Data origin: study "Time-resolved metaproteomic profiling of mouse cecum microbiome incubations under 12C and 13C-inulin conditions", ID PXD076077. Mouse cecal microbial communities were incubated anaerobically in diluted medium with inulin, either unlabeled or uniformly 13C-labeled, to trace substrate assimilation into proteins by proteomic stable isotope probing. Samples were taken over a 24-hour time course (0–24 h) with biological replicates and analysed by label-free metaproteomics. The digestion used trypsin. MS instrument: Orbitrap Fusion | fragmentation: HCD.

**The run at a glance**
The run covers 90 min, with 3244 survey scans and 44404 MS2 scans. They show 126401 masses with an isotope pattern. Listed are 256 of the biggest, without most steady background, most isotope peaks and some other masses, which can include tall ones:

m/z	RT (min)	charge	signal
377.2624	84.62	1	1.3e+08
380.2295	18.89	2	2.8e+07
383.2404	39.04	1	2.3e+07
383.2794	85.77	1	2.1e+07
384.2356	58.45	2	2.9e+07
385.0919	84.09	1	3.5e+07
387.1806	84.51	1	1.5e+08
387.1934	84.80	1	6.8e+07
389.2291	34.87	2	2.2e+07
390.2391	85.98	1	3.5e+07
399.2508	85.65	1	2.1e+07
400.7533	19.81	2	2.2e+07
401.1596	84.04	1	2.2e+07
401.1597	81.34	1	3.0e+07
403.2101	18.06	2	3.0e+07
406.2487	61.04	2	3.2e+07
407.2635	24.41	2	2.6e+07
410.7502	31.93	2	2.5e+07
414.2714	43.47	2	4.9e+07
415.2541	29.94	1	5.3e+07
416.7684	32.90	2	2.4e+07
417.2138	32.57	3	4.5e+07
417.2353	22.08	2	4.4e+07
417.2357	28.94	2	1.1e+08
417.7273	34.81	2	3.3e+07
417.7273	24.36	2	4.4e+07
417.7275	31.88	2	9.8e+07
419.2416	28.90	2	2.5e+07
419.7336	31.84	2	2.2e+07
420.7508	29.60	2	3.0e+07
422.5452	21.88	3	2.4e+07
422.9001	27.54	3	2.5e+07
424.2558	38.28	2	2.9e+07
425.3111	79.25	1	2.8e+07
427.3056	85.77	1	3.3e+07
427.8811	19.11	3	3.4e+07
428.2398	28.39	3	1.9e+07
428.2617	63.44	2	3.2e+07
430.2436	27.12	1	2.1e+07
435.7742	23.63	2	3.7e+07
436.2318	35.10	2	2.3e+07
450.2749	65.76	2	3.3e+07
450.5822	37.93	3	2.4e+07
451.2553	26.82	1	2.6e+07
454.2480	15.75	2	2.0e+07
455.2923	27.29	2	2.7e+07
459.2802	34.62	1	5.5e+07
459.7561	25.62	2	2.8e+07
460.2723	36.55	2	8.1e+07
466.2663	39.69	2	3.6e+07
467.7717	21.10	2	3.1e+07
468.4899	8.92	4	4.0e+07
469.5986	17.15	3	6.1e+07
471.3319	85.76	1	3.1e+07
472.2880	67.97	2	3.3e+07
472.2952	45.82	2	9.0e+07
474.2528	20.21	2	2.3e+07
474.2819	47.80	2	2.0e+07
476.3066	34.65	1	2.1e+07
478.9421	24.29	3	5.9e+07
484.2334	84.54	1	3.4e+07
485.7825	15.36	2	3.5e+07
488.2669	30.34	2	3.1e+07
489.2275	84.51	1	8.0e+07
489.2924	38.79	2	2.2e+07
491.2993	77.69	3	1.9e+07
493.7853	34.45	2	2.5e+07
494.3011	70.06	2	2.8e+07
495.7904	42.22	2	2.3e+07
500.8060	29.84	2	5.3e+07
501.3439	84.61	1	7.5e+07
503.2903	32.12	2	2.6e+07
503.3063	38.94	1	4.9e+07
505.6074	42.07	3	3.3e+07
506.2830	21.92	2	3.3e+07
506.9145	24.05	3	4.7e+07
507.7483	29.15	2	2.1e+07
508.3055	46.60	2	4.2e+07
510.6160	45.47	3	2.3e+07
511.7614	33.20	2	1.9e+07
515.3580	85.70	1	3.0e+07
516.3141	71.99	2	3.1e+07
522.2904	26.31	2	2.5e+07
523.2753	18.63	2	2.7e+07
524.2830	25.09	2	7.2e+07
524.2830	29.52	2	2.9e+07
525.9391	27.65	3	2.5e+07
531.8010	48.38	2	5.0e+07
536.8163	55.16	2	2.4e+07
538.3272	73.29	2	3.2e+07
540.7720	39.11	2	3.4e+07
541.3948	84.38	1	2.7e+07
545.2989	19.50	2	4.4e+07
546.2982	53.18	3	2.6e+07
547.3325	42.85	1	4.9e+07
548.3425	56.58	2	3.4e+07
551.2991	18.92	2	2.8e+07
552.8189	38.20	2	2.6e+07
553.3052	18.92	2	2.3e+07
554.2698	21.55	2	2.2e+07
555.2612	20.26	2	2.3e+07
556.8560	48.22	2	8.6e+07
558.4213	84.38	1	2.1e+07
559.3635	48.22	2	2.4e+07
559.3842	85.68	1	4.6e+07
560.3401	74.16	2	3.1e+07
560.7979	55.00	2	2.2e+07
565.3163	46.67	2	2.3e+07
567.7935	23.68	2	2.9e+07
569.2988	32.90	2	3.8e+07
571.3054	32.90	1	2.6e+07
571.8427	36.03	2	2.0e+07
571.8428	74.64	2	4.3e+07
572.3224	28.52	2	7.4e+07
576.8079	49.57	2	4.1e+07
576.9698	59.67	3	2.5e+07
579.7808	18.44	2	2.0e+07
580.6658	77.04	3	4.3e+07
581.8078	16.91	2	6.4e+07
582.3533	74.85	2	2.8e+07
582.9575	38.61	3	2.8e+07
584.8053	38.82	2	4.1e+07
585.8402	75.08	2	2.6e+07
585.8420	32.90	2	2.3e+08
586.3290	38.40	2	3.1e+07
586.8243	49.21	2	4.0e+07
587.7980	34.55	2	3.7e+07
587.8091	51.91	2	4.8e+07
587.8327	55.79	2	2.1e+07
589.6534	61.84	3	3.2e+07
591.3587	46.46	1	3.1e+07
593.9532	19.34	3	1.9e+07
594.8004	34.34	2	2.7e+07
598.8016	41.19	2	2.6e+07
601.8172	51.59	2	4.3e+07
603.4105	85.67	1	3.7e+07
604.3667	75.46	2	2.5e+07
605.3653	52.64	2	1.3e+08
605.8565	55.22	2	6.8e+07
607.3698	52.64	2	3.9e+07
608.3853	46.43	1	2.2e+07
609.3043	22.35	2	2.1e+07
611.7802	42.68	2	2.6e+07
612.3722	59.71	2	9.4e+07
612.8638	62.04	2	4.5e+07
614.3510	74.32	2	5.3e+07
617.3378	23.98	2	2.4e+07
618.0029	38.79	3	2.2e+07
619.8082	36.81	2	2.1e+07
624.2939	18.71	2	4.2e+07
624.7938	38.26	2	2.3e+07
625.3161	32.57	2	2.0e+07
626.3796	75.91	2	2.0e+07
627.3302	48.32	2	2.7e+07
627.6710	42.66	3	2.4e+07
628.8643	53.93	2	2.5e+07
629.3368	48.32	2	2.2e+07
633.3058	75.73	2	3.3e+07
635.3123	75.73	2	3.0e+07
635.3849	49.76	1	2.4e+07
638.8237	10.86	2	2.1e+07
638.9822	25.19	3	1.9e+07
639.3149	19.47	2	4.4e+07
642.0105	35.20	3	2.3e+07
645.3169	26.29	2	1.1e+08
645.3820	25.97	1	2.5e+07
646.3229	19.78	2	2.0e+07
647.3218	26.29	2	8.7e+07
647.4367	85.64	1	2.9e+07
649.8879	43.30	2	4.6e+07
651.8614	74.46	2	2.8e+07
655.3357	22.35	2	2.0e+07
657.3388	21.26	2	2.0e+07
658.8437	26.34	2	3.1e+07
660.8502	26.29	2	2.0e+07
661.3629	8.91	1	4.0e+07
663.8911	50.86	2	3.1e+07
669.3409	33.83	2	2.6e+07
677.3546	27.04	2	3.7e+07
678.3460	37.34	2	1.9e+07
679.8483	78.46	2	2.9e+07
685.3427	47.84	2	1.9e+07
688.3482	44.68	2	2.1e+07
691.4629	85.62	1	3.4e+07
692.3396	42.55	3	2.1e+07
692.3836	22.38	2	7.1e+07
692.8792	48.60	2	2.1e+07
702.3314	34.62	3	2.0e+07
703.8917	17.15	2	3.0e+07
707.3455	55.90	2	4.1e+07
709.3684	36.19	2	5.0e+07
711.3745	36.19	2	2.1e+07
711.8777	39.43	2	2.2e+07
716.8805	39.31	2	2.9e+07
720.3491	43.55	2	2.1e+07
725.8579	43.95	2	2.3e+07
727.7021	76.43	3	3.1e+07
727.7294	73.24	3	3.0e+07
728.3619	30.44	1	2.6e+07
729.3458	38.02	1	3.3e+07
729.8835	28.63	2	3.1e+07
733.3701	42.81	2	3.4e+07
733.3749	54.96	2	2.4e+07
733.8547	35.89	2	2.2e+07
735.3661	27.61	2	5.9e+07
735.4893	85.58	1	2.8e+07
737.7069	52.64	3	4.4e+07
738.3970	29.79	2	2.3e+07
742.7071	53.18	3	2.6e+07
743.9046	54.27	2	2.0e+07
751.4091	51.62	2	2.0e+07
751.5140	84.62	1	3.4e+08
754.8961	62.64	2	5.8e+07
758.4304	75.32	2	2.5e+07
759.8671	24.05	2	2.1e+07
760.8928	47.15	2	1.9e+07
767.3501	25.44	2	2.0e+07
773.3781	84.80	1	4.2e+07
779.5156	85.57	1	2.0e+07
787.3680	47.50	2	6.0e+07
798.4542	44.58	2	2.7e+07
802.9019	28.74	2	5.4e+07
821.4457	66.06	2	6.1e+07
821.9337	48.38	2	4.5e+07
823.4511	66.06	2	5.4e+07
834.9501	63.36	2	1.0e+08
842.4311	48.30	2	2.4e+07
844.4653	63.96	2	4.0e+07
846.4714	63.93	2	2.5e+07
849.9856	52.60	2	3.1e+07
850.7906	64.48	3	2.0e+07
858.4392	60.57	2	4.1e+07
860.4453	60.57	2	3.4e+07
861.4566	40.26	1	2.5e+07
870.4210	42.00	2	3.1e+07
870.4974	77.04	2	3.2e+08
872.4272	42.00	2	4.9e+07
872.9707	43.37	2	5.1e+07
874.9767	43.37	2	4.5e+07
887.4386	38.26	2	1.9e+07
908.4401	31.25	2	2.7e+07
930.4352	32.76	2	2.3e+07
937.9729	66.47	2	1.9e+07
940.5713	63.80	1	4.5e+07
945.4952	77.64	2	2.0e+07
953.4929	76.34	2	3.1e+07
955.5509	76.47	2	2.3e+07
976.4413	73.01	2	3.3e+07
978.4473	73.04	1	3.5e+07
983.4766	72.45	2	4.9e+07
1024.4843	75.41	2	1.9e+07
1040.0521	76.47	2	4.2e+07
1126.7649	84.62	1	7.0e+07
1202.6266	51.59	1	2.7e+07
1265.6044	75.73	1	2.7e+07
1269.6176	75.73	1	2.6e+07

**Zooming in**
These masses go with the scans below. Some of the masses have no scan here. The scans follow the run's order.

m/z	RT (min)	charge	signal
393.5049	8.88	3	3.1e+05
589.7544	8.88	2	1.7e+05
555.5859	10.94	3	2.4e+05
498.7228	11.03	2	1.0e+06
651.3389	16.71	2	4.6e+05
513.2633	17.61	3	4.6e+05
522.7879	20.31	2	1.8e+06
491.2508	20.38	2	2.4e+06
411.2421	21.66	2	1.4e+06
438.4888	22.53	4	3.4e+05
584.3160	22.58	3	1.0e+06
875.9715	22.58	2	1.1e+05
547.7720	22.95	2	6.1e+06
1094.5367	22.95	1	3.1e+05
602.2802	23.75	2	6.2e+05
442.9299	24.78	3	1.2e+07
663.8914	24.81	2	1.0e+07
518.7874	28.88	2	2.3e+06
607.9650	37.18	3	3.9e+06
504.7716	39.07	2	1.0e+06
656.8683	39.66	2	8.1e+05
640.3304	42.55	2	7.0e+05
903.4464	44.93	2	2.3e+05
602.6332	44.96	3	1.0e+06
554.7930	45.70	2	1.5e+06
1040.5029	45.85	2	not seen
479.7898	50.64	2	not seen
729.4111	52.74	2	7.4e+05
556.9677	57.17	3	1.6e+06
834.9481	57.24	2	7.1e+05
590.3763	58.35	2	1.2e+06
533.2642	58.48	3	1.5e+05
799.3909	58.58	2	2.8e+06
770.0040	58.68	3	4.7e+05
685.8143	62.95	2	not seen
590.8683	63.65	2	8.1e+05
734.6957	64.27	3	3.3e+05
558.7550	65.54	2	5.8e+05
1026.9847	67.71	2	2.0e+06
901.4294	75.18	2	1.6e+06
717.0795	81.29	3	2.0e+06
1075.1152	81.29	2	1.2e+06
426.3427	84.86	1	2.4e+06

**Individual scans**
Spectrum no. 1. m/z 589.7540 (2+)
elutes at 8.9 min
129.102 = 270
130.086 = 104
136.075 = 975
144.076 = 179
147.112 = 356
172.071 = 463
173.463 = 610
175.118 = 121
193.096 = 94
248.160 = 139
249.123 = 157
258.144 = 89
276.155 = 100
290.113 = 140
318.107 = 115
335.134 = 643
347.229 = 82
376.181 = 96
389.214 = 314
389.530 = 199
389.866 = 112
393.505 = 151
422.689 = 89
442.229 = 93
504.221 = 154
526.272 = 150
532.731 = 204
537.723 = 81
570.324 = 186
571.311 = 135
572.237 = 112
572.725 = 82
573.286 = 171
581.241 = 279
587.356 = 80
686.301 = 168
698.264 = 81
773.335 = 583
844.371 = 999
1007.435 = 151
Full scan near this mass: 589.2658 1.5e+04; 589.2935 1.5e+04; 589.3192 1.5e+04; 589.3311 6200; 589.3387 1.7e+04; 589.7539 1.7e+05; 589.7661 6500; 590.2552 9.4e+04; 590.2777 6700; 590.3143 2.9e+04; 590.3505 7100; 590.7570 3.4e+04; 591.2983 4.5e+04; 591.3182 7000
Marked peaks:
- y1-H2O, 129.10
- y1-NH3, 130.09
- immonium Y, 136.08
- a2, 144.08
- y1, 147.11
- b2, 172.07
- y2-NH3, 258.14
- b3-NH3, 318.11
- b3, 335.13
- y4, 389.21
- y8^2+, 422.69
- y9^2+, 504.22
- y5, 526.27
- y10^2+, 532.73
- precursor-NH3^2+, 581.24
- y6, 686.30
- y7, 773.34
- y8, 844.37
- y9, 1007.44
Interpretation: NGYASC(cam)HGGQK [confident, 99%]

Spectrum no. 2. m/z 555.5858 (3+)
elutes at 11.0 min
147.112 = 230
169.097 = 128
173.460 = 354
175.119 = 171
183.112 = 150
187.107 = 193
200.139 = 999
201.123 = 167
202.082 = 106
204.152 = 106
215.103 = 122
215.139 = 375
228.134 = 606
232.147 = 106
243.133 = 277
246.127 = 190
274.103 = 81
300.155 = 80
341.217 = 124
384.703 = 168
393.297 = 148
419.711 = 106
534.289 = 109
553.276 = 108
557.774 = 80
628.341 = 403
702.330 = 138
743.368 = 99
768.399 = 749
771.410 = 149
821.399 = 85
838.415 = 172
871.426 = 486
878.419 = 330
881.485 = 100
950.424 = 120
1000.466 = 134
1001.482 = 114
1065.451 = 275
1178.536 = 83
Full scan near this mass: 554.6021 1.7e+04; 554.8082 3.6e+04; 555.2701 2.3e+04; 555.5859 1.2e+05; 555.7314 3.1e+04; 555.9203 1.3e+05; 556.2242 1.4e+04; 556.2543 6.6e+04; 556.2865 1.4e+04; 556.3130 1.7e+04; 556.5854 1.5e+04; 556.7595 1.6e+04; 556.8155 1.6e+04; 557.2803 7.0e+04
Marked peaks:
- y1, 147.11
- a2, 187.11
- b2, 215.10
- y8, 950.42
- y9, 1065.45
- y10, 1178.54
Interpretation: VDNSALN(deam)GEAEEC(cam)KK [probable, 85%]; anything else [unlikely, 15%]

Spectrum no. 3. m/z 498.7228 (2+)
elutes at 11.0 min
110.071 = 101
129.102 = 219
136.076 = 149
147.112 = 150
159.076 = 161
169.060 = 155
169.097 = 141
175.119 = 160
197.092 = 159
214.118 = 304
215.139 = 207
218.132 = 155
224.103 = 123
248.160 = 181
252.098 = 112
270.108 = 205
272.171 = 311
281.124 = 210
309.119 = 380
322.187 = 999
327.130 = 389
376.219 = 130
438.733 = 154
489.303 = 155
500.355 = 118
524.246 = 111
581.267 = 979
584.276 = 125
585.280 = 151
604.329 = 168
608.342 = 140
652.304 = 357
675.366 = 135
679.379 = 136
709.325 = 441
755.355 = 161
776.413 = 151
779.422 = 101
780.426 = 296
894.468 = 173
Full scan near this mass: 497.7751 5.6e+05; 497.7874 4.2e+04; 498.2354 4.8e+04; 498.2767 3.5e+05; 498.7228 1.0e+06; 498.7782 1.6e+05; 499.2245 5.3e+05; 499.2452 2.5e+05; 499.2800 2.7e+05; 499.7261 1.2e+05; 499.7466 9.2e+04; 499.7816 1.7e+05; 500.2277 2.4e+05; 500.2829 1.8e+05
Marked peaks:
- a2, 159.08
- b2-H2O, 169.06
- y1, 175.12
- b3-H2O, 270.11
- y2, 322.19
- b4-H2O, 327.13
- y4, 524.25
- y5, 581.27
- y6, 652.30
- y7, 709.33
Interpretation: EGTGAGSDFR [confident, 99%]

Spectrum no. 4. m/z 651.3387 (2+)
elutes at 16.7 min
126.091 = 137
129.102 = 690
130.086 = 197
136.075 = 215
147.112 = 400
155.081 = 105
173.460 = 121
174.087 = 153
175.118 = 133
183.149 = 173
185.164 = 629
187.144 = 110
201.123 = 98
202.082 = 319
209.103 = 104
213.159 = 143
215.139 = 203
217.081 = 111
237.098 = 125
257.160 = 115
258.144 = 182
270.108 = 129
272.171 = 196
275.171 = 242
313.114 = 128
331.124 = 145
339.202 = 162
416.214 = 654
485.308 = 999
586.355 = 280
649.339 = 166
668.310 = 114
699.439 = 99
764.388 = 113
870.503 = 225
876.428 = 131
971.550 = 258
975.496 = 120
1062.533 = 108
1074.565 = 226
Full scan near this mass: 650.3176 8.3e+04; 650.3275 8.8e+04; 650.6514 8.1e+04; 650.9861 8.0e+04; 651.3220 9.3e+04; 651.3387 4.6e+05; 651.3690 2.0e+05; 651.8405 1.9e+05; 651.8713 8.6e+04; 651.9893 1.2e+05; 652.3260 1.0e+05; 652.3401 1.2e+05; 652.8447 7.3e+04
Marked peaks:
- y1-H2O, 129.10
- y1-NH3, 130.09
- y1, 147.11
- a2, 174.09
- internal LT-CO, 187.14
- b2, 202.08
- internal LT, 215.14
- internal SE, 217.08
- y2-H2O, 257.16
- y2-NH3, 258.14
- y2, 275.17
- b3-H2O, 313.11
- b3, 331.12
- internal PIQ, 339.20
- y4, 485.31
- y5, 586.36
- y6, 699.44
- y8, 870.50
- y9, 971.55
Interpretation: NSETGNLTPIQK [confident, 99%]

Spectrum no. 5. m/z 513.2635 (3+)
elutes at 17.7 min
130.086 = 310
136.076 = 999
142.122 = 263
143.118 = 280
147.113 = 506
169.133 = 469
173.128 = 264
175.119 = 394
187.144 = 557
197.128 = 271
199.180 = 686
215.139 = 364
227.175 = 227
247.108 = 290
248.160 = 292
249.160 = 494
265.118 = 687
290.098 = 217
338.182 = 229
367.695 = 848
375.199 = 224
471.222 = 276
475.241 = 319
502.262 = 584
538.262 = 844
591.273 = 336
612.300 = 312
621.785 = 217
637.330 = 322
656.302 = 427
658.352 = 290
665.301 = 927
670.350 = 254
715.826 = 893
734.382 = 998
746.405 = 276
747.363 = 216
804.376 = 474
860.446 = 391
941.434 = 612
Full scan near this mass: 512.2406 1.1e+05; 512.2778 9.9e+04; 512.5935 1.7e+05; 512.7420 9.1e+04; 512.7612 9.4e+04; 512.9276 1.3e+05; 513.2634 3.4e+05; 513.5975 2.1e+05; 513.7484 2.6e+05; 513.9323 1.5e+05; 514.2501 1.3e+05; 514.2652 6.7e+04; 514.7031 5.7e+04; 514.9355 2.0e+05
Marked peaks:
- immonium Y, 136.08
- y1, 175.12
- a2, 199.18
- b2, 227.18
- y2, 338.18
- y3, 475.24
- y4, 612.30
- y10^2+, 656.30
Interpretation: ILEAQEEIHHYR [probable, 90%]

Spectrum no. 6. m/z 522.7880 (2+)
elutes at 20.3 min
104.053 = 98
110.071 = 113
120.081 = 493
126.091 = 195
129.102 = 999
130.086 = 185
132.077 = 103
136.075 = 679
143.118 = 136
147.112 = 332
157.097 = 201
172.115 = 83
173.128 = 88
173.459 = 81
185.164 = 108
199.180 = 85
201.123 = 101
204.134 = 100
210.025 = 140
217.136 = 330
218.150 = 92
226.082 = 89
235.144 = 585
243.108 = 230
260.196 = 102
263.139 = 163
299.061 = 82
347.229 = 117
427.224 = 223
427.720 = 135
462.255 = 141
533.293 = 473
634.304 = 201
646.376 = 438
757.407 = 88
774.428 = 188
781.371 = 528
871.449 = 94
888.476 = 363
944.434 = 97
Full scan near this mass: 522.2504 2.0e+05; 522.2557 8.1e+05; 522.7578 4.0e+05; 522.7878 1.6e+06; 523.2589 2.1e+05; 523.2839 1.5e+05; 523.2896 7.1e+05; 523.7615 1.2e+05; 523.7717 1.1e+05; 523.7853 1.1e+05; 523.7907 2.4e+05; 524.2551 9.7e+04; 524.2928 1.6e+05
Marked peaks:
- a2, 129.10
- y1-NH3, 130.09
- y1, 147.11
- b2, 157.10
- internal TV-CO, 173.13
- internal TV, 201.12
- internal NQ, 243.11
- y3, 347.23
- y4, 462.26
- y5, 533.29
- y6, 646.38
- y7-NH3, 757.41
- y7, 774.43
- y8-NH3, 871.45
- y8, 888.48
Interpretation: GVNQLADTVK [confident, 99%]

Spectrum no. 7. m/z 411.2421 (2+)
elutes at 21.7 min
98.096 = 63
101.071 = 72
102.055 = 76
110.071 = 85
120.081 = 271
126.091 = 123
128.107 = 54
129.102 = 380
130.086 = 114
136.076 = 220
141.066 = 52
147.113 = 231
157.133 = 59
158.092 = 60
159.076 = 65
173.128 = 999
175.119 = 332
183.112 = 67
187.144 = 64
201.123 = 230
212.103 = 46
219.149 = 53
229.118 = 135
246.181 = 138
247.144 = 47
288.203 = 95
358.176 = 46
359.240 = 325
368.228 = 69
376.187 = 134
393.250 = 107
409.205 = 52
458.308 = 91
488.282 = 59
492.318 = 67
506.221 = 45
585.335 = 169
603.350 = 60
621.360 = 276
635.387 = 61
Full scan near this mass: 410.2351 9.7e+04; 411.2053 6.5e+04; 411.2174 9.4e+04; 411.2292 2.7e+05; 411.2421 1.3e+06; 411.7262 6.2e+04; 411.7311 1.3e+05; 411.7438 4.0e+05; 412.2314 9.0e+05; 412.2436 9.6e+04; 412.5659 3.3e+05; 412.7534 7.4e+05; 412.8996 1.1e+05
Marked peaks:
- immonium E, 102.06
- immonium F, 120.08
- y1-H2O, 129.10
- y1-NH3, 130.09
- y1, 147.11
- a2, 173.13
- b2-H2O, 183.11
- b2, 201.12
- internal VF-CO, 219.15
- internal VE, 229.12
- y2, 246.18
- internal VF, 247.14
- internal EVF-H2O, 358.18
- internal EVF, 376.19
- y3, 393.25
- y4, 492.32
- y5-H2O, 603.35
- y5, 621.36
Interpretation: TVEVFVK [confident, 99%]

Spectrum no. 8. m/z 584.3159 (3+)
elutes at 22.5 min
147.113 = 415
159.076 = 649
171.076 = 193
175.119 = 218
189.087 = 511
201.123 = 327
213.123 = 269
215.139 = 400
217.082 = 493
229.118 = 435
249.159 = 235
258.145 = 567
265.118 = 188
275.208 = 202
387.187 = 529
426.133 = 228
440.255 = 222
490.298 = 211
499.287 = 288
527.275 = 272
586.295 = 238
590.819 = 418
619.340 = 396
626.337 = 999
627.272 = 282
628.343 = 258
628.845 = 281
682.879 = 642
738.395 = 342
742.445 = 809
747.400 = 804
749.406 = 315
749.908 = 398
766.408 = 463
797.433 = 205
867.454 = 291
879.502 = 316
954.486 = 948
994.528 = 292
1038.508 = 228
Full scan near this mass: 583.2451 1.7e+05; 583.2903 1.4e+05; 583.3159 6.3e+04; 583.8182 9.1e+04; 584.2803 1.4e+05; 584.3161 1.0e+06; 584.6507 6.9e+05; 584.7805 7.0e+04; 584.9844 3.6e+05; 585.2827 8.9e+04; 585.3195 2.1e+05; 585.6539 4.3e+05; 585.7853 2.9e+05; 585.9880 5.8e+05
Marked peaks:
- y1, 147.11
- b2, 159.08
- internal VE-CO, 201.12
- internal VE, 229.12
- b3, 258.15
- y2, 275.21
- b4, 387.19
- y8^2+, 440.26
- y11^2+, 590.82
- y12^2+, 626.34
- y13^2+, 682.88
- y14-H2O^2+, 738.40
- y7, 742.45
- y14^2+, 747.40
- y8, 879.50
- y9, 994.53
Interpretation: TGVEIASVDHPAEGLKK [confident, 99%]

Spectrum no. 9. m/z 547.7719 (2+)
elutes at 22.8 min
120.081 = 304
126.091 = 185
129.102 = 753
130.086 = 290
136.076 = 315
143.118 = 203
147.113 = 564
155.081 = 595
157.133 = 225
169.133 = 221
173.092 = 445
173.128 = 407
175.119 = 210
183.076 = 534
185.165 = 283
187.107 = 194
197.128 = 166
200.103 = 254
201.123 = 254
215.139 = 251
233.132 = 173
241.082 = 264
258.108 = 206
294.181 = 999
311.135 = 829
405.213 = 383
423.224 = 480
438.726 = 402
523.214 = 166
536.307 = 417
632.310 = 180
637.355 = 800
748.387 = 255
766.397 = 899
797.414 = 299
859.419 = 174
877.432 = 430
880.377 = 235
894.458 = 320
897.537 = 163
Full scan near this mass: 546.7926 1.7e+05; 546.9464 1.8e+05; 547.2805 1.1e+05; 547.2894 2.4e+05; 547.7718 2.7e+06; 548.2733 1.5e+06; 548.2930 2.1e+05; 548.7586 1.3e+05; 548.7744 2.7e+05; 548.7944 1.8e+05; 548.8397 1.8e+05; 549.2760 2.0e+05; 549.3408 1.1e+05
Marked peaks:
- immonium F, 120.08
- y1-H2O, 129.10
- y1-NH3, 130.09
- y1, 147.11
- a2, 173.09
- b2-H2O, 183.08
- internal TL-H2O, 197.13
- internal AQ, 200.10
- internal TL, 215.14
- internal QE, 258.11
- y2, 294.18
- b3-H2O, 311.14
- y3-H2O, 405.21
- y3, 423.22
- y7-H2O^2+, 438.73
- y4, 536.31
- y5, 637.36
- y6-H2O, 748.39
- y6, 766.40
- y7-NH3, 877.43
- y7, 894.46
Interpretation: EAQETLEFK [confident, 99%]

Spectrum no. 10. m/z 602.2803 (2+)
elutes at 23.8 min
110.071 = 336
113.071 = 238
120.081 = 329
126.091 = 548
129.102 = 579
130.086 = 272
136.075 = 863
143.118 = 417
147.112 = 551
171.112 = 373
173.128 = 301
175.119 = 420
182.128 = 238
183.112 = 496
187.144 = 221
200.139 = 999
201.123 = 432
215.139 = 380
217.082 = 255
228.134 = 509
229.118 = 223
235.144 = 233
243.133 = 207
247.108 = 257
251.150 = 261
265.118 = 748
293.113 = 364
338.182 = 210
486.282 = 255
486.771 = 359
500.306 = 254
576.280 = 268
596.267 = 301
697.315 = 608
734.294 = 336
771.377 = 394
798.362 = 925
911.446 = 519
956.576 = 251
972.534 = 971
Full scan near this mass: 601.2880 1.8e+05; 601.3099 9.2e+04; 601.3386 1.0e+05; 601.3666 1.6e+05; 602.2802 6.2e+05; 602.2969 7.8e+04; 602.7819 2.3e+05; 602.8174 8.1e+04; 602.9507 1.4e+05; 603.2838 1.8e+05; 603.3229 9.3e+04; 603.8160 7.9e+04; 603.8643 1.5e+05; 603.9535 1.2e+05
Marked peaks:
- immonium Y, 136.08
- y1, 175.12
- a2, 265.12
- b2, 293.11
- y2, 338.18
- y4, 596.27
- y5, 697.32
- y6, 798.36
- y7, 911.45
Interpretation: EYLTTEEYR [confident, 99%]

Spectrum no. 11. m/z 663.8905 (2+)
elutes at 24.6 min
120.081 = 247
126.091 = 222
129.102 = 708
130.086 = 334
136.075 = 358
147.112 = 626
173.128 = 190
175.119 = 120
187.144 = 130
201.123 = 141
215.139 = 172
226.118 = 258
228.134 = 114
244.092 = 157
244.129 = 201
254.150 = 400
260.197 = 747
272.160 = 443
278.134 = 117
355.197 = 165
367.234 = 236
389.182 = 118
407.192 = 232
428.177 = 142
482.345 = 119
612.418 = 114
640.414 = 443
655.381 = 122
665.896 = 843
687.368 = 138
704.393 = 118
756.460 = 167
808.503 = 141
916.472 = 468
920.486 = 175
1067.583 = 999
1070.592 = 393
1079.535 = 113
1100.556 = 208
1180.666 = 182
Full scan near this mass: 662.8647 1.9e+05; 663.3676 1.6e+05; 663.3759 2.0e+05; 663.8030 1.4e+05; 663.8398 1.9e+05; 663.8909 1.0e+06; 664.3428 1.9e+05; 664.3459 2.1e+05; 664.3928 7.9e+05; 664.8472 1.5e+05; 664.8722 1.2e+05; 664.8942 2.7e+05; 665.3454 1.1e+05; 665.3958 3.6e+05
Marked peaks:
- y1-H2O, 129.10
- y1-NH3, 130.09
- y1, 147.11
- internal PAG, 226.12
- internal ISA-H2O, 254.15
- y2, 260.20
- internal ISA, 272.16
- internal PAGSD, 428.18
- b4, 482.35
- a6, 612.42
- b6, 640.41
- precursor-NH3^2+, 655.38
- y7, 687.37
- b8, 808.50
- b11, 1067.58
- b12, 1180.67
Interpretation: RVLISAPAGSDLK [probable, 90%]

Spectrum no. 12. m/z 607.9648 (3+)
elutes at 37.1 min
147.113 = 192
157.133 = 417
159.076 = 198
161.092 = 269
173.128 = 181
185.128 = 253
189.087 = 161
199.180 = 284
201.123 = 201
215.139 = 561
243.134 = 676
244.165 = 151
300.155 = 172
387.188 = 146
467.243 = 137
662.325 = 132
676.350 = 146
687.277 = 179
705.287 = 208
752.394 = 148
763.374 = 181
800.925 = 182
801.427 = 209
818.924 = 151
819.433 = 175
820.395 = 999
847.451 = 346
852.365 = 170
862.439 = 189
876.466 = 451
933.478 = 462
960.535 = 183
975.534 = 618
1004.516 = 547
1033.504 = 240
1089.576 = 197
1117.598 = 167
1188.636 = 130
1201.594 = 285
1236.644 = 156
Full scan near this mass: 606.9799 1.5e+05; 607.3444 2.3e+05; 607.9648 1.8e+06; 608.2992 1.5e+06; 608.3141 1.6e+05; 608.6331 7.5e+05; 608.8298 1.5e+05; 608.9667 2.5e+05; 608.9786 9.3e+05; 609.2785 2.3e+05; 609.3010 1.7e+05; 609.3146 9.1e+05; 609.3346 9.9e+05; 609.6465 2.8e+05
Marked peaks:
- y1, 147.11
- b2, 159.08
- internal DSLA, 387.19
- y9^2+, 467.24
- y6, 662.33
- b7-H2O, 687.28
- b7, 705.29
- y15^2+, 752.39
- y7, 763.37
- y8, 820.40
- y9, 933.48
- y10, 1004.52
- y11, 1117.60
- y12, 1188.64
Interpretation: TGC(cam)DSLAIAIGTSH(ox)GAFK [likely, 70%]; anything else [unlikely, 30%]

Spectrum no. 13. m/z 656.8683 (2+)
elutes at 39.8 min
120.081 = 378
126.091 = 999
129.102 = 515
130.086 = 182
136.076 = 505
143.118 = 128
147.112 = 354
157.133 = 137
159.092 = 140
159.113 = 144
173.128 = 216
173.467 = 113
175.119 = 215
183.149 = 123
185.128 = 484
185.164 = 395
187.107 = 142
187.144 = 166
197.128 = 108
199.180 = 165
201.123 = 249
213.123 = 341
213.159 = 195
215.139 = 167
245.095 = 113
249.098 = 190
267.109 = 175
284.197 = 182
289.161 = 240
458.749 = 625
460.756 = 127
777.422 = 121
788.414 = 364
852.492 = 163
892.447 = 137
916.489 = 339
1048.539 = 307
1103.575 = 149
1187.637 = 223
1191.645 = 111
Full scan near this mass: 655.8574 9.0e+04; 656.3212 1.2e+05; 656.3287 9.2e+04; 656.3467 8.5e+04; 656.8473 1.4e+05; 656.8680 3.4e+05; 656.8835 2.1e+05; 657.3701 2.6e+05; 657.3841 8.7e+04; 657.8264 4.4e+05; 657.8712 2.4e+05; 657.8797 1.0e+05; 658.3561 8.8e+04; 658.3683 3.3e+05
Marked peaks: -
Interpretation: no reliable match

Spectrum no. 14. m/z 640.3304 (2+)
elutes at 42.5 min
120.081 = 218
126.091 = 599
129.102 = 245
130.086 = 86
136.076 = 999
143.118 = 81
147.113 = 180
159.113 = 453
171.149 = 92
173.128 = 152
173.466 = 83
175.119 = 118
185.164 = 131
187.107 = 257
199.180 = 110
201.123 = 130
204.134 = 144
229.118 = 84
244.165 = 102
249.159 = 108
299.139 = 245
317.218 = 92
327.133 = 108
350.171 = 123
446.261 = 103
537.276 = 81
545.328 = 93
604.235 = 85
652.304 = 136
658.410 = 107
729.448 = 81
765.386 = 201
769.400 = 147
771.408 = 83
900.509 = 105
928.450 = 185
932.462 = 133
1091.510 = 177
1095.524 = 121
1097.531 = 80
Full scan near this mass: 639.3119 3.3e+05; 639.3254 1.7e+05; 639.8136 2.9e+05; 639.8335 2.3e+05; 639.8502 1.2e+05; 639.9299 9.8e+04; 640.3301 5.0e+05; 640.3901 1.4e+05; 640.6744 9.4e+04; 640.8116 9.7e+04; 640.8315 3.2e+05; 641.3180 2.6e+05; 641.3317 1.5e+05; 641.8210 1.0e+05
Marked peaks:
- y1-H2O, 129.10
- y1-NH3, 130.09
- immonium Y, 136.08
- y1, 147.11
- y2-NH3, 187.11
- y2, 204.13
- y3, 317.22
- y4, 446.26
- y5, 545.33
- b6-H2O, 604.24
- y6, 658.41
- y7, 729.45
- y9, 900.51
Interpretation: ESYGNALVELGK [likely, 75%]; ESYGNALVEIGK [unlikely, 20%]
I/L variants: identical fragment masses.

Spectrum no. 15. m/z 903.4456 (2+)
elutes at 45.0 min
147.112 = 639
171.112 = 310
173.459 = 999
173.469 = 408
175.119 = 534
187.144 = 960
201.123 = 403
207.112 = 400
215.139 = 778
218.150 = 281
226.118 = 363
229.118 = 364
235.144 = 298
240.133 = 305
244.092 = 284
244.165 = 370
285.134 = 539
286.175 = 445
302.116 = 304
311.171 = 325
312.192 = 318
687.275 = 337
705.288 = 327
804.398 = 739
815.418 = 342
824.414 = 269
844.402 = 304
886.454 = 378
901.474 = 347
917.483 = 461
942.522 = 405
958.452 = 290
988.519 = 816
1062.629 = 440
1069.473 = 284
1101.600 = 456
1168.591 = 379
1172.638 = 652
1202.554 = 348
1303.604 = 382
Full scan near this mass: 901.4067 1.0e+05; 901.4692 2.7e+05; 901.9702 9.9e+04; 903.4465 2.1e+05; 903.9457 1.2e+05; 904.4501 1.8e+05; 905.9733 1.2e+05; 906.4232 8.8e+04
Marked peaks:
- y1, 147.11
- b7-H2O, 687.28
- b7, 705.29
- y8, 804.40
- y16^2+, 824.41
- y17-NH3^2+, 844.40
- y9, 917.48
- y10, 988.52
- y11, 1101.60
- y12, 1172.64
Interpretation: TGC(cam)DSLAIAIGTSHGAFK [probable, 90%]

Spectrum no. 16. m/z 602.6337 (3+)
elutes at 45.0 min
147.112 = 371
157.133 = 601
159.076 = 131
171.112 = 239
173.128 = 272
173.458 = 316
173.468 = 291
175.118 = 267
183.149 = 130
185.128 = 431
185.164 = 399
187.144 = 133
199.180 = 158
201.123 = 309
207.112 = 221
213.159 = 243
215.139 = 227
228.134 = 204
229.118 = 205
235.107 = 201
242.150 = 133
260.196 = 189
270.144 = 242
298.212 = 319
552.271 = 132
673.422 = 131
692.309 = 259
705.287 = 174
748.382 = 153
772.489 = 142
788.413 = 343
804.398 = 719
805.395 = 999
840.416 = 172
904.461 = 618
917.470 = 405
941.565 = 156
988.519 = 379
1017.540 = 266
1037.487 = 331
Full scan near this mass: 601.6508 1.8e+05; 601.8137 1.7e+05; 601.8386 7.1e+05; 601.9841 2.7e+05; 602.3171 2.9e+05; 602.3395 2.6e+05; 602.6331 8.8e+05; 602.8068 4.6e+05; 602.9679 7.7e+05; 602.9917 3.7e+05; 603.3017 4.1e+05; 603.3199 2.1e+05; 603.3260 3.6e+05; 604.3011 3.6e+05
Same neutral mass as scan 15, at another charge and at about the same time. The peaks in common include scan 15's b7, y1, y8 and y10.
Marked peaks:
- y1, 147.11
- b2, 159.08
- b7, 705.29
- y8, 804.40
- y10, 988.52
Interpretation: TGC(cam)DSLAIAIGTSHGAFK [probable, 90%]

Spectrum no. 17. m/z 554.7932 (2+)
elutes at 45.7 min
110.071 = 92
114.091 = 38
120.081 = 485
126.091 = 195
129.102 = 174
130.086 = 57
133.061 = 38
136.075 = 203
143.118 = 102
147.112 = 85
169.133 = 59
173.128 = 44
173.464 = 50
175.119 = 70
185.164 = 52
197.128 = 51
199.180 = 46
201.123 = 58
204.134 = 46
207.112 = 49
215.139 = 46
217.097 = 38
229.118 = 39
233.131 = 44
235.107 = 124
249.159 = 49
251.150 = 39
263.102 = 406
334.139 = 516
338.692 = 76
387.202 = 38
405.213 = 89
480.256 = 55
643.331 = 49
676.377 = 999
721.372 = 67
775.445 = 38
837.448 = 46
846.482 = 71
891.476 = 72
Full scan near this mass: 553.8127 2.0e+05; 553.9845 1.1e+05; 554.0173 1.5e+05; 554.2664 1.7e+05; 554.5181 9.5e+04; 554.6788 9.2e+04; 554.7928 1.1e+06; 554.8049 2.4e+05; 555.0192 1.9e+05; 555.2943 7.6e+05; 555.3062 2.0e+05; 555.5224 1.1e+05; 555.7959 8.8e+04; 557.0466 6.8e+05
Marked peaks:
- immonium F, 120.08
- internal VP-CO, 169.13
- y1, 175.12
- internal VP, 197.13
- a2, 235.11
- b2, 263.10
- b3, 334.14
- y6^2+, 338.69
- internal VFTG, 405.21
- y4, 480.26
- y6, 676.38
- y7, 775.45
- y8, 846.48
Interpretation: FDAVPVFTGR [confident, 99%]

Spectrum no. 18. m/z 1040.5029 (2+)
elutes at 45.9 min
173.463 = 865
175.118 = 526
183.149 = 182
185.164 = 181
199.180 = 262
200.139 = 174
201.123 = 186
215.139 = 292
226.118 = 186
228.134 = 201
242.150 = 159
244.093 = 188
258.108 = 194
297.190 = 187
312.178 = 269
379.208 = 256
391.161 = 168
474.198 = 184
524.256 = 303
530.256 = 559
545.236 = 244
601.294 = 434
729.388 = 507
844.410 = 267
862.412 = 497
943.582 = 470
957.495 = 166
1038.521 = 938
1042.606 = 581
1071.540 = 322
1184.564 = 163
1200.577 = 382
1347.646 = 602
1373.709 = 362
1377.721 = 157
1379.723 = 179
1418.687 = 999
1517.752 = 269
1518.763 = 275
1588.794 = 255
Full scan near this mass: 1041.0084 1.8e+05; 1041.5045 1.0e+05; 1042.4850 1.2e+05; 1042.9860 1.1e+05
Marked peaks: -
Interpretation: no peptide assigned

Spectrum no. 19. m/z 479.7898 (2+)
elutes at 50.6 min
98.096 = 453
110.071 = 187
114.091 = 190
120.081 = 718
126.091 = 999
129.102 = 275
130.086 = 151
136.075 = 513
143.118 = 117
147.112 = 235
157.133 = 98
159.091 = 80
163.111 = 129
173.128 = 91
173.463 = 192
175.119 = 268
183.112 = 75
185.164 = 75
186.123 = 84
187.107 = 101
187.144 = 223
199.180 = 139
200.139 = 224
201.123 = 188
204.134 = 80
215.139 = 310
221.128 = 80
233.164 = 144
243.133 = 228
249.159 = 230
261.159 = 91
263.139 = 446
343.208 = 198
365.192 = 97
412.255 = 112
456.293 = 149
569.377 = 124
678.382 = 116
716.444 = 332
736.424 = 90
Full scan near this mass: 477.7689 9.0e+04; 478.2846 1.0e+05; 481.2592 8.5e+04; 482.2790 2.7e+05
Marked peaks:
- immonium F, 120.08
- y1, 175.12
- a2, 215.14
- b2, 243.13
- y3, 343.21
- y4, 456.29
- y5, 569.38
- y6, 716.44
Interpretation: IEFLIPAR [probable, 85%]; anything else [unlikely, 15%]

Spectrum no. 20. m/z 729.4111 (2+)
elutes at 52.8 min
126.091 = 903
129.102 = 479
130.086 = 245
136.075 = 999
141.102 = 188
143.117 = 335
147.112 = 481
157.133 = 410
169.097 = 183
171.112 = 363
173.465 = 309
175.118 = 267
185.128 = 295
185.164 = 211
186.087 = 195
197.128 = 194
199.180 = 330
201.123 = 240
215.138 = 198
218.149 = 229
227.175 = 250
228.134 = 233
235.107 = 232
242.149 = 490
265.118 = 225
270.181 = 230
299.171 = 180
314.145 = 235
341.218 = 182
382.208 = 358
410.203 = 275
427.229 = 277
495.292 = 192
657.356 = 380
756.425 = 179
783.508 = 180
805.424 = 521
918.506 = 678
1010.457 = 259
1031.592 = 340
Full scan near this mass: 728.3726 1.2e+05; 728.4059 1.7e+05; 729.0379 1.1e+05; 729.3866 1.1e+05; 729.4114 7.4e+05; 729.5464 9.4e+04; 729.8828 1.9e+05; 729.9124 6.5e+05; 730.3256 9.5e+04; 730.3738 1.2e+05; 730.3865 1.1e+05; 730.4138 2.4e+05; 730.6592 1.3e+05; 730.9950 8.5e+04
Marked peaks:
- y1-H2O, 129.10
- y1-NH3, 130.09
- a2, 143.12
- y1, 147.11
- b2, 171.11
- y2-NH3, 201.12
- y2, 218.15
- b3, 242.15
- internal LGV, 270.18
- internal NAI, 299.17
- internal GANA, 314.15
- b5-NH3, 410.20
- b5, 427.23
- y8, 805.42
- y9, 918.51
- y10, 1031.59
Interpretation: LGANAILGVSLAC(cam)AK [confident, 99%]

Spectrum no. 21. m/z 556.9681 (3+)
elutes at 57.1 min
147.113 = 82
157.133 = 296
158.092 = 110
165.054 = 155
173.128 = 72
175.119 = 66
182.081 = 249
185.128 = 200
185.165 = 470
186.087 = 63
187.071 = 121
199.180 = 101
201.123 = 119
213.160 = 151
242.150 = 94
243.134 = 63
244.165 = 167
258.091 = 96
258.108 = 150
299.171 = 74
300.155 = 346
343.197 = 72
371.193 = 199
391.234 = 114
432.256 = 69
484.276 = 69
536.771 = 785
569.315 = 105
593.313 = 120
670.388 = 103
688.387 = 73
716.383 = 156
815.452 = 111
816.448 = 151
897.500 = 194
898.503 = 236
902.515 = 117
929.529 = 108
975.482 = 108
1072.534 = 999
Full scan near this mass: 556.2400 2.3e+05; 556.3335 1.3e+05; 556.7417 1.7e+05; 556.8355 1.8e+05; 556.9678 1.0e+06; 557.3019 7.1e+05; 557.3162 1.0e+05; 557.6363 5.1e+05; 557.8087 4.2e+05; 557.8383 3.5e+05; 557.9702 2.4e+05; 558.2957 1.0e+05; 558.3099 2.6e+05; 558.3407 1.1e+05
Marked peaks:
- a2, 157.13
- y1-NH3, 158.09
- y1, 175.12
- b2, 185.13
- internal GE, 187.07
- b3, 242.15
- internal EL, 243.13
- internal PC(cam), 258.09
- internal AGE, 258.11
- internal GEL, 300.16
- a4, 343.20
- b4, 371.19
- y4, 432.26
- b5, 484.28
- y9^2+, 536.77
- y5, 569.32
- y10^2+, 593.31
- y6, 716.38
- y7, 815.45
- y8, 975.48
- y9, 1072.53
Interpretation: IAGELLPC(cam)VFHVSAR [confident, 99%]

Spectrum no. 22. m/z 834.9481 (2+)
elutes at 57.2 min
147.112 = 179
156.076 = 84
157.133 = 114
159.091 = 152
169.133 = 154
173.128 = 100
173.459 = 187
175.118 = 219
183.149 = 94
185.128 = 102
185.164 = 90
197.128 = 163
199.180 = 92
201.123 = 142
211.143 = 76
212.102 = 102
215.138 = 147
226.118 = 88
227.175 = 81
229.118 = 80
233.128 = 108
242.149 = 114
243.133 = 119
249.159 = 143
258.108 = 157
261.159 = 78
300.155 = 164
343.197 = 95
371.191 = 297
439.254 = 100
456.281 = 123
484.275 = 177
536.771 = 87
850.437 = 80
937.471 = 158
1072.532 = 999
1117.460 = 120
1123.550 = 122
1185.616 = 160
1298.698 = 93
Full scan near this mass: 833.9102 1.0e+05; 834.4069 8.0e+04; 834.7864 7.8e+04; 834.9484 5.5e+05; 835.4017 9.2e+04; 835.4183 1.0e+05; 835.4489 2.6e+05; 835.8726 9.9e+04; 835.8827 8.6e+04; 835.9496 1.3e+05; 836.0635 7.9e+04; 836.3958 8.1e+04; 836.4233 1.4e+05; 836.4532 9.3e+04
The same neutral mass as scan 21, in a different charge state and at about the same time. Shared peaks include that scan's b2, b3, b4, b5, y1, y9 and y9^2+.
Marked peaks:
- a2, 157.13
- y1, 175.12
- b2, 185.13
- b3, 242.15
- internal AGE, 258.11
- internal GEL, 300.16
- a4, 343.20
- b4, 371.19
- a5, 456.28
- b5, 484.28
- y9^2+, 536.77
- y9, 1072.53
- y10, 1185.62
- y11, 1298.70
Interpretation: IAGELLPC(cam)VFHVSAR [probable, 90%]

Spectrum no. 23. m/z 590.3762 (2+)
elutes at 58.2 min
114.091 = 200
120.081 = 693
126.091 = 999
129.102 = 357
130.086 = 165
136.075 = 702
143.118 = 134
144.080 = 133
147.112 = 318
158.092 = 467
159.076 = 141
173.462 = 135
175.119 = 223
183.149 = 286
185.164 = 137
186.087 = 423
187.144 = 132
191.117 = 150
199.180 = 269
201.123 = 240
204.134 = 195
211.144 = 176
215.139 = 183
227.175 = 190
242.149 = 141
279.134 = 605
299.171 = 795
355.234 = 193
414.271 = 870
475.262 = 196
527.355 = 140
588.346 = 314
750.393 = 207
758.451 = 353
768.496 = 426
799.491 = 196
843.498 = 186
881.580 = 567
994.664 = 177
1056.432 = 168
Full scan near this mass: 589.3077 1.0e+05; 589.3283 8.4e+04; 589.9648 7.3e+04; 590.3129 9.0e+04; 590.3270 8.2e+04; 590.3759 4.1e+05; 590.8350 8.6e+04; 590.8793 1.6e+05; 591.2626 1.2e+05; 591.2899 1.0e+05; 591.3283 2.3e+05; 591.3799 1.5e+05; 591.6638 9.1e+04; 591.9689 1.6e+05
Marked peaks:
- y1-H2O, 129.10
- y1-NH3, 130.09
- y1, 147.11
- a2, 158.09
- b2, 186.09
- y2, 204.13
- b3, 299.17
- internal ILQ, 355.23
- y4, 414.27
- y5, 527.36
- y7, 768.50
- y8, 881.58
- y9, 994.66
Interpretation: NAIILQLPIGK [confident, 99%]

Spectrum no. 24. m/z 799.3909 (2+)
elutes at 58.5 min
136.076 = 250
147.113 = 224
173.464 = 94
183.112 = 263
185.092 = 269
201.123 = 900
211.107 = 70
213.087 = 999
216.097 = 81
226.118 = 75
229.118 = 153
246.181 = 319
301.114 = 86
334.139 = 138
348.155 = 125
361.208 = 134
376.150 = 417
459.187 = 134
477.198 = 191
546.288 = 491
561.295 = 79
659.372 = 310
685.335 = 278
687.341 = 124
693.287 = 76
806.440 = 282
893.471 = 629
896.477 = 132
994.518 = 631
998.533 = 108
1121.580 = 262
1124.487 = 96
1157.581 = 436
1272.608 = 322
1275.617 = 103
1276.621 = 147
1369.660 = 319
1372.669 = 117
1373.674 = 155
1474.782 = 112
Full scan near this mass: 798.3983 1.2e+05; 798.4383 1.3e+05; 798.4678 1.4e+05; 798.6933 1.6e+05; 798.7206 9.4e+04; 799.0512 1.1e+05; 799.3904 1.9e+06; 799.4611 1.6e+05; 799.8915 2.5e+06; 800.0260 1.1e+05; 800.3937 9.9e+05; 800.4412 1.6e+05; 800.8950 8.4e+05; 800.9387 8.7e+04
Marked peaks:
- immonium Y, 136.08
- y1, 147.11
- internal PD-CO, 185.09
- a2, 201.12
- b2-H2O, 211.11
- internal PD, 213.09
- b2, 229.12
- y2, 246.18
- internal GQD, 301.11
- y3, 361.21
- internal PDY, 376.15
- internal PDYT, 477.20
- y5, 546.29
- y6, 659.37
- y12^2+, 685.34
- y7, 806.44
- y8, 893.47
- y9, 994.52
- y10, 1157.58
- y11, 1272.61
- y12, 1369.66
Interpretation: EVPDYTSFLGQDVK [confident, 99%]

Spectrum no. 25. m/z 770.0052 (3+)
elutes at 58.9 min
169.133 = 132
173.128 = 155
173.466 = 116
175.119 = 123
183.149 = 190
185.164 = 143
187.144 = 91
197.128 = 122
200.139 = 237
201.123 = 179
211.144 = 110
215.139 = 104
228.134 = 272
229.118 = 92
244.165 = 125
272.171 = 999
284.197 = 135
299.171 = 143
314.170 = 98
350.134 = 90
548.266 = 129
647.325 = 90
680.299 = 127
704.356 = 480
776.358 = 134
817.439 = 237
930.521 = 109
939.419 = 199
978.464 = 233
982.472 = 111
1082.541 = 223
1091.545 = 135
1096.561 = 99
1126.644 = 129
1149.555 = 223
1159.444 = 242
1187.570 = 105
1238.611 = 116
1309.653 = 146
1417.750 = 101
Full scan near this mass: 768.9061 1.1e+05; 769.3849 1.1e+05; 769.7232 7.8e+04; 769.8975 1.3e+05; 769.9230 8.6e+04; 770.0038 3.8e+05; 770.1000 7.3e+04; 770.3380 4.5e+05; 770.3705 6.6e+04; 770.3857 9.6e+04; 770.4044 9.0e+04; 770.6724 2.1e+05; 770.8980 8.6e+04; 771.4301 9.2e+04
Marked peaks:
- y1, 175.12
- y2, 272.17
- b7, 680.30
- y6, 776.36
- y7, 939.42
- y9, 1149.56
- b11, 1159.44
Interpretation: DAHGLADFDGC(cam)PLYEYPDPR [probable, 90%]

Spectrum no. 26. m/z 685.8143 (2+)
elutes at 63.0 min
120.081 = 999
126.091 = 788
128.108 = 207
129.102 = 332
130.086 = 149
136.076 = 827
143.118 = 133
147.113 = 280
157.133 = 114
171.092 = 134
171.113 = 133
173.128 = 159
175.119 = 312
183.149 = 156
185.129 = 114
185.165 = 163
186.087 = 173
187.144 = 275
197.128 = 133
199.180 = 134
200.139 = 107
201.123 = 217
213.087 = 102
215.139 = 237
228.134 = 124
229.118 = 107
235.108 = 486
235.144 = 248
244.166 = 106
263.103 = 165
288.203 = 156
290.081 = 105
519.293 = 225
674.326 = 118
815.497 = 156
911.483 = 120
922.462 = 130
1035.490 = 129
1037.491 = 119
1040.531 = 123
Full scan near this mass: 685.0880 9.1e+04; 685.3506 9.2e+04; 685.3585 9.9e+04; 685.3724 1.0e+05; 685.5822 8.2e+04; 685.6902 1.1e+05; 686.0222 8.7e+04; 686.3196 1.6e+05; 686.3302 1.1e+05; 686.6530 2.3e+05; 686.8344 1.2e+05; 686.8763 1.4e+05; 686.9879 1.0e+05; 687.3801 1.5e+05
Marked peaks:
- immonium F, 120.08
- immonium Y, 136.08
- y1, 175.12
- a2, 235.11
- b2, 263.10
- y2, 288.20
- y7, 922.46
- y8, 1037.49
Interpretation: DFADYLNEDLR [confident, 99%]

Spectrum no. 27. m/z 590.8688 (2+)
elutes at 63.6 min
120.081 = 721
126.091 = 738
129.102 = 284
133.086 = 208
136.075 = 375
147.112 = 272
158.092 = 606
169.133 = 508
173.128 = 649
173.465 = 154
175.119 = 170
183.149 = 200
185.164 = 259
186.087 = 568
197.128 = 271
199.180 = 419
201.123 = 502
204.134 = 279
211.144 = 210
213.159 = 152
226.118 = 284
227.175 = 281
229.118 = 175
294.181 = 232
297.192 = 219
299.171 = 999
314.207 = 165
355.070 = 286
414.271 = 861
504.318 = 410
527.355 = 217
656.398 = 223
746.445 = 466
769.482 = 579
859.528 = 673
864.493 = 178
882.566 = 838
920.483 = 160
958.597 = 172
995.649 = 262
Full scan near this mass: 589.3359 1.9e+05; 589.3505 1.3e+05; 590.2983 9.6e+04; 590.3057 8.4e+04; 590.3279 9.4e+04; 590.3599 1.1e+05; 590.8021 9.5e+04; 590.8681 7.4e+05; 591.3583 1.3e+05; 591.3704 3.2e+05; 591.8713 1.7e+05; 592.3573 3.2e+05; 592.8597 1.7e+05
Against scan 23, this peptide measures about 0.99 Da heavier. Recurring here: that scan's b2, b3, y1, y2, y4 and y5. Shifted by that mass: that scan's y7 to 769.48, y8 to 882.57, y9 to 995.65.
Marked peaks:
- y1-H2O, 129.10
- y1, 147.11
- a2, 158.09
- b2, 186.09
- y2, 204.13
- b3, 299.17
- y4, 414.27
- y5, 527.36
- y6, 656.40
- y7, 769.48
- y8, 882.57
- y9, 995.65
Interpretation: NAIILQ(deam)LPIGK [confident, 99%]

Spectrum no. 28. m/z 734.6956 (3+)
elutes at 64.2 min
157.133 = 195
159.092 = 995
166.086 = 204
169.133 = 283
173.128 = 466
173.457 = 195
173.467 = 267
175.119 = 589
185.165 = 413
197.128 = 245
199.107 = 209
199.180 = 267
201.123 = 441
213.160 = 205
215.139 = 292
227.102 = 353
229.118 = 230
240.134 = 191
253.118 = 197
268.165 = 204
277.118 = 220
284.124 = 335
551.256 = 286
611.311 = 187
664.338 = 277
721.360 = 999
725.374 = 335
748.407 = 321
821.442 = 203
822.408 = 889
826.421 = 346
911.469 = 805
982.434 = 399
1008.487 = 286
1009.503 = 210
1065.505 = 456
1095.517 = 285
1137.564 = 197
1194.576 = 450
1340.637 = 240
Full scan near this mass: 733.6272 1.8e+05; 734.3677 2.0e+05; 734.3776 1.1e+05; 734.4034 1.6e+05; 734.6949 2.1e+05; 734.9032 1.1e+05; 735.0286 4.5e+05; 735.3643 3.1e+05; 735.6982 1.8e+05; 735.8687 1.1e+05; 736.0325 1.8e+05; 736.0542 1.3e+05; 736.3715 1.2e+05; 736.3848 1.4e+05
Marked peaks:
- immonium W, 159.09
- y1, 175.12
- internal PE-CO, 199.11
- internal PE, 227.10
- internal PEG, 284.12
- y4, 551.26
- y5, 664.34
- y6, 721.36
- b8, 748.41
- y7, 822.41
- b9, 911.47
- y8, 1008.49
- y9, 1065.51
- b11, 1137.56
- b12, 1194.58
Interpretation: GIGNIHGVYPEGWTGLNFDR [probable, 90%]

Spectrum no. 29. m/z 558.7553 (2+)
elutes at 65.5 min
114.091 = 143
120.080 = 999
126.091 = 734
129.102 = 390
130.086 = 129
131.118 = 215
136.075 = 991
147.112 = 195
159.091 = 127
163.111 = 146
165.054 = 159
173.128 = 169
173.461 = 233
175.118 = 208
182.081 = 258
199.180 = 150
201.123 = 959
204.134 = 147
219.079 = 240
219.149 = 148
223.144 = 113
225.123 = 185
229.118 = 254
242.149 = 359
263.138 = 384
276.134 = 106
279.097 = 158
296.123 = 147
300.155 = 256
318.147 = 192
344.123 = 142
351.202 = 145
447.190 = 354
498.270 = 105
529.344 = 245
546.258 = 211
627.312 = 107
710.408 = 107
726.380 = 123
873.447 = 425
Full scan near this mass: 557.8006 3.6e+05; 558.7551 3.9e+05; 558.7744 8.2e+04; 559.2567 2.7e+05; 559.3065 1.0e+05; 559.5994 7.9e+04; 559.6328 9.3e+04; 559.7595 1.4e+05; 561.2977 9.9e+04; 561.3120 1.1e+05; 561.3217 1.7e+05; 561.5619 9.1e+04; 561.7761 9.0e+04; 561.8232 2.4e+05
Marked peaks:
- immonium F, 120.08
- immonium Y, 136.08
- y1, 182.08
- a2, 201.12
- internal AM(ox), 219.08
- b2, 229.12
- internal FQ, 276.13
- y2-NH3, 279.10
- y2, 296.12
- b3, 300.16
- internal AM(ox)V, 318.15
- b4, 447.19
- b5, 546.26
Interpretation: DIAM(ox)VFQNY [confident, 99%]

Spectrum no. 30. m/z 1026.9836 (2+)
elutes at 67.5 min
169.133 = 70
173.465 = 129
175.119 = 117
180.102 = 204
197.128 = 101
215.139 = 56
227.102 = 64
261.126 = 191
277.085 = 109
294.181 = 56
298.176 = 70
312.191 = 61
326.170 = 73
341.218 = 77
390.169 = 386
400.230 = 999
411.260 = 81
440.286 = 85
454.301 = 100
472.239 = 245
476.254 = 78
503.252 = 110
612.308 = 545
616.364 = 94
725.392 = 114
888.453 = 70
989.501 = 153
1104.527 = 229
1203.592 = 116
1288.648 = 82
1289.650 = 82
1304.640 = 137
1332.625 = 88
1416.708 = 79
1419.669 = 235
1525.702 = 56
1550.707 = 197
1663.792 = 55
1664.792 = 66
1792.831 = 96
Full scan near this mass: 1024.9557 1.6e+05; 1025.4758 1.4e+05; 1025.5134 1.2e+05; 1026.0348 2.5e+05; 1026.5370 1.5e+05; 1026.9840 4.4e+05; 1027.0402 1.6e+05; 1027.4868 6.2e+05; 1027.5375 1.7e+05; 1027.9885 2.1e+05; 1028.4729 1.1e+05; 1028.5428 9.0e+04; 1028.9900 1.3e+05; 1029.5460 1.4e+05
Marked peaks: -
Interpretation: unassigned

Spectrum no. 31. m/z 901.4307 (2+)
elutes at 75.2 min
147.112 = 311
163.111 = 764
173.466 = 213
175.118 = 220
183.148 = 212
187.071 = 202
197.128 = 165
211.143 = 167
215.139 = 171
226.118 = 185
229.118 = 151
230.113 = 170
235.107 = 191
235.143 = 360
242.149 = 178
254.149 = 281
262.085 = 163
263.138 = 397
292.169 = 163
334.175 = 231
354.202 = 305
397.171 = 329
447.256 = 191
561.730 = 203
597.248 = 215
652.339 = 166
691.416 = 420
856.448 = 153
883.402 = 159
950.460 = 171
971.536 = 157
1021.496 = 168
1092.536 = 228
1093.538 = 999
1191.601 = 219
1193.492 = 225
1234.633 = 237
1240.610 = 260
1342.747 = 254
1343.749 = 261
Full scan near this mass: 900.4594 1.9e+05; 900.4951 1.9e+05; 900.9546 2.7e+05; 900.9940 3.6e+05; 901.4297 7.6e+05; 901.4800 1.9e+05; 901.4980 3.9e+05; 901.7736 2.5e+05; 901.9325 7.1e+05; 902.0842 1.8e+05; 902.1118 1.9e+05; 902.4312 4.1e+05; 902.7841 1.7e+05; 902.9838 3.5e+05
Marked peaks: -
Interpretation: unknown

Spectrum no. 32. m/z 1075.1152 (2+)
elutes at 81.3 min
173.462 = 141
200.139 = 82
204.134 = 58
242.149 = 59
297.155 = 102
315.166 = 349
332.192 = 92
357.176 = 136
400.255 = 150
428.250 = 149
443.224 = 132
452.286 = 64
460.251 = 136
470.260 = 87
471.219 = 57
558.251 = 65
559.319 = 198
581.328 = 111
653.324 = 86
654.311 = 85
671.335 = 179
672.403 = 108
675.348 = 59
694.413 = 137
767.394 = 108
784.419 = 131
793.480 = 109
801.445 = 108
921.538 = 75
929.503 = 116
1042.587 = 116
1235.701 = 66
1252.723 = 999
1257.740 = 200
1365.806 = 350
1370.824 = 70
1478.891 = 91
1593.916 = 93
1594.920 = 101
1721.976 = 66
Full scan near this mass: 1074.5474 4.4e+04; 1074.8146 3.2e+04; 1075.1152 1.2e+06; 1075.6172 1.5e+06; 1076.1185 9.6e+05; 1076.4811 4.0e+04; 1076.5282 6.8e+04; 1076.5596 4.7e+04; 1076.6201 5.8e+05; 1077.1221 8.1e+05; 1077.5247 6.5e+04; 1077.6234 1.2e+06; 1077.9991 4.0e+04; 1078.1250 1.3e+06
Marked peaks:
- y2, 204.13
- internal IQ, 242.15
- b3-H2O, 297.16
- b3, 315.17
- y3, 332.19
- internal IQD, 357.18
- a4, 400.26
- b4, 428.25
- y4-NH3, 443.22
- internal PLLQ, 452.29
- y4, 460.25
- internal IQDI, 470.26
- internal NIQD, 471.22
- y5, 559.32
- internal PLLQE, 581.33
- b6-H2O, 653.32
- b6-NH3, 654.31
- b6, 671.34
- y6, 672.40
- internal PLLQEI, 694.41
- b7-NH3, 767.39
- b7, 784.42
- y7, 801.45
- y8, 929.50
- y9, 1042.59
- y11-NH3, 1235.70
- y11, 1252.72
- y12, 1365.81
- y13, 1478.89
- y14, 1593.92
- y14 M+1, 1594.92
- y15, 1721.98
Interpretation: ISNIQDILPLLQEIVQQGK [confident, 99%]

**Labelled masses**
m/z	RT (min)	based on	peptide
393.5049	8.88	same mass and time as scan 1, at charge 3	NGYASC(cam)HGGQK
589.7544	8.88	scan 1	NGYASC(cam)HGGQK
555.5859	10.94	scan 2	VDNSALN(deam)GEAEEC(cam)KK
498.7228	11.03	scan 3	EGTGAGSDFR
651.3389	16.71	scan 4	NSETGNLTPIQK
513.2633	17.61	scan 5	ILEAQEEIHHYR
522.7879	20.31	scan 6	GVNQLADTVK
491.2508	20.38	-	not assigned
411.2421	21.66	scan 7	TVEVFVK
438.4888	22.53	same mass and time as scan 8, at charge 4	TGVEIASVDHPAEGLKK
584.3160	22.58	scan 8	TGVEIASVDHPAEGLKK
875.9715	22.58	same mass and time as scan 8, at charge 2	TGVEIASVDHPAEGLKK
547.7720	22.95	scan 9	EAQETLEFK
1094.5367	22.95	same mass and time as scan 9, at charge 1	EAQETLEFK
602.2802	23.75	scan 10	EYLTTEEYR
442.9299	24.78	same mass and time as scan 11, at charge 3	RVLISAPAGSDLK
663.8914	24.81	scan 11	RVLISAPAGSDLK
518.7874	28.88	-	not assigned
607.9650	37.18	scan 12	TGC(cam)DSLAIAIGTSH(ox)GAFK (uncertain)
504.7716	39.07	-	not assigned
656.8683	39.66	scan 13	not assigned
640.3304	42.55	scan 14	ESYGNALVELGK (I or L uncertain)
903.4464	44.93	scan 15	TGC(cam)DSLAIAIGTSHGAFK
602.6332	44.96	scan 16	TGC(cam)DSLAIAIGTSHGAFK
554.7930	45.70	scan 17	FDAVPVFTGR
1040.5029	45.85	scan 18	not assigned
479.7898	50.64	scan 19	IEFLIPAR
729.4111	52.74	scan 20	LGANAILGVSLAC(cam)AK
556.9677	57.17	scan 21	IAGELLPC(cam)VFHVSAR
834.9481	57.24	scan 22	IAGELLPC(cam)VFHVSAR
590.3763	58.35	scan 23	NAIILQLPIGK
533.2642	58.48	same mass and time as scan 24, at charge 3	EVPDYTSFLGQDVK
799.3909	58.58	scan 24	EVPDYTSFLGQDVK
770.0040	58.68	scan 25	DAHGLADFDGC(cam)PLYEYPDPR
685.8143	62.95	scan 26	DFADYLNEDLR
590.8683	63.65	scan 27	NAIILQ(deam)LPIGK
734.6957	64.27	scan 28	GIGNIHGVYPEGWTGLNFDR
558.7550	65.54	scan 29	DIAM(ox)VFQNY
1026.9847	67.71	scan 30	not assigned
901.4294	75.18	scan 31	not assigned
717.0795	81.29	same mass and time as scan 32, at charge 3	ISNIQDILPLLQEIVQQGK
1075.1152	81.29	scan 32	ISNIQDILPLLQEIVQQGK
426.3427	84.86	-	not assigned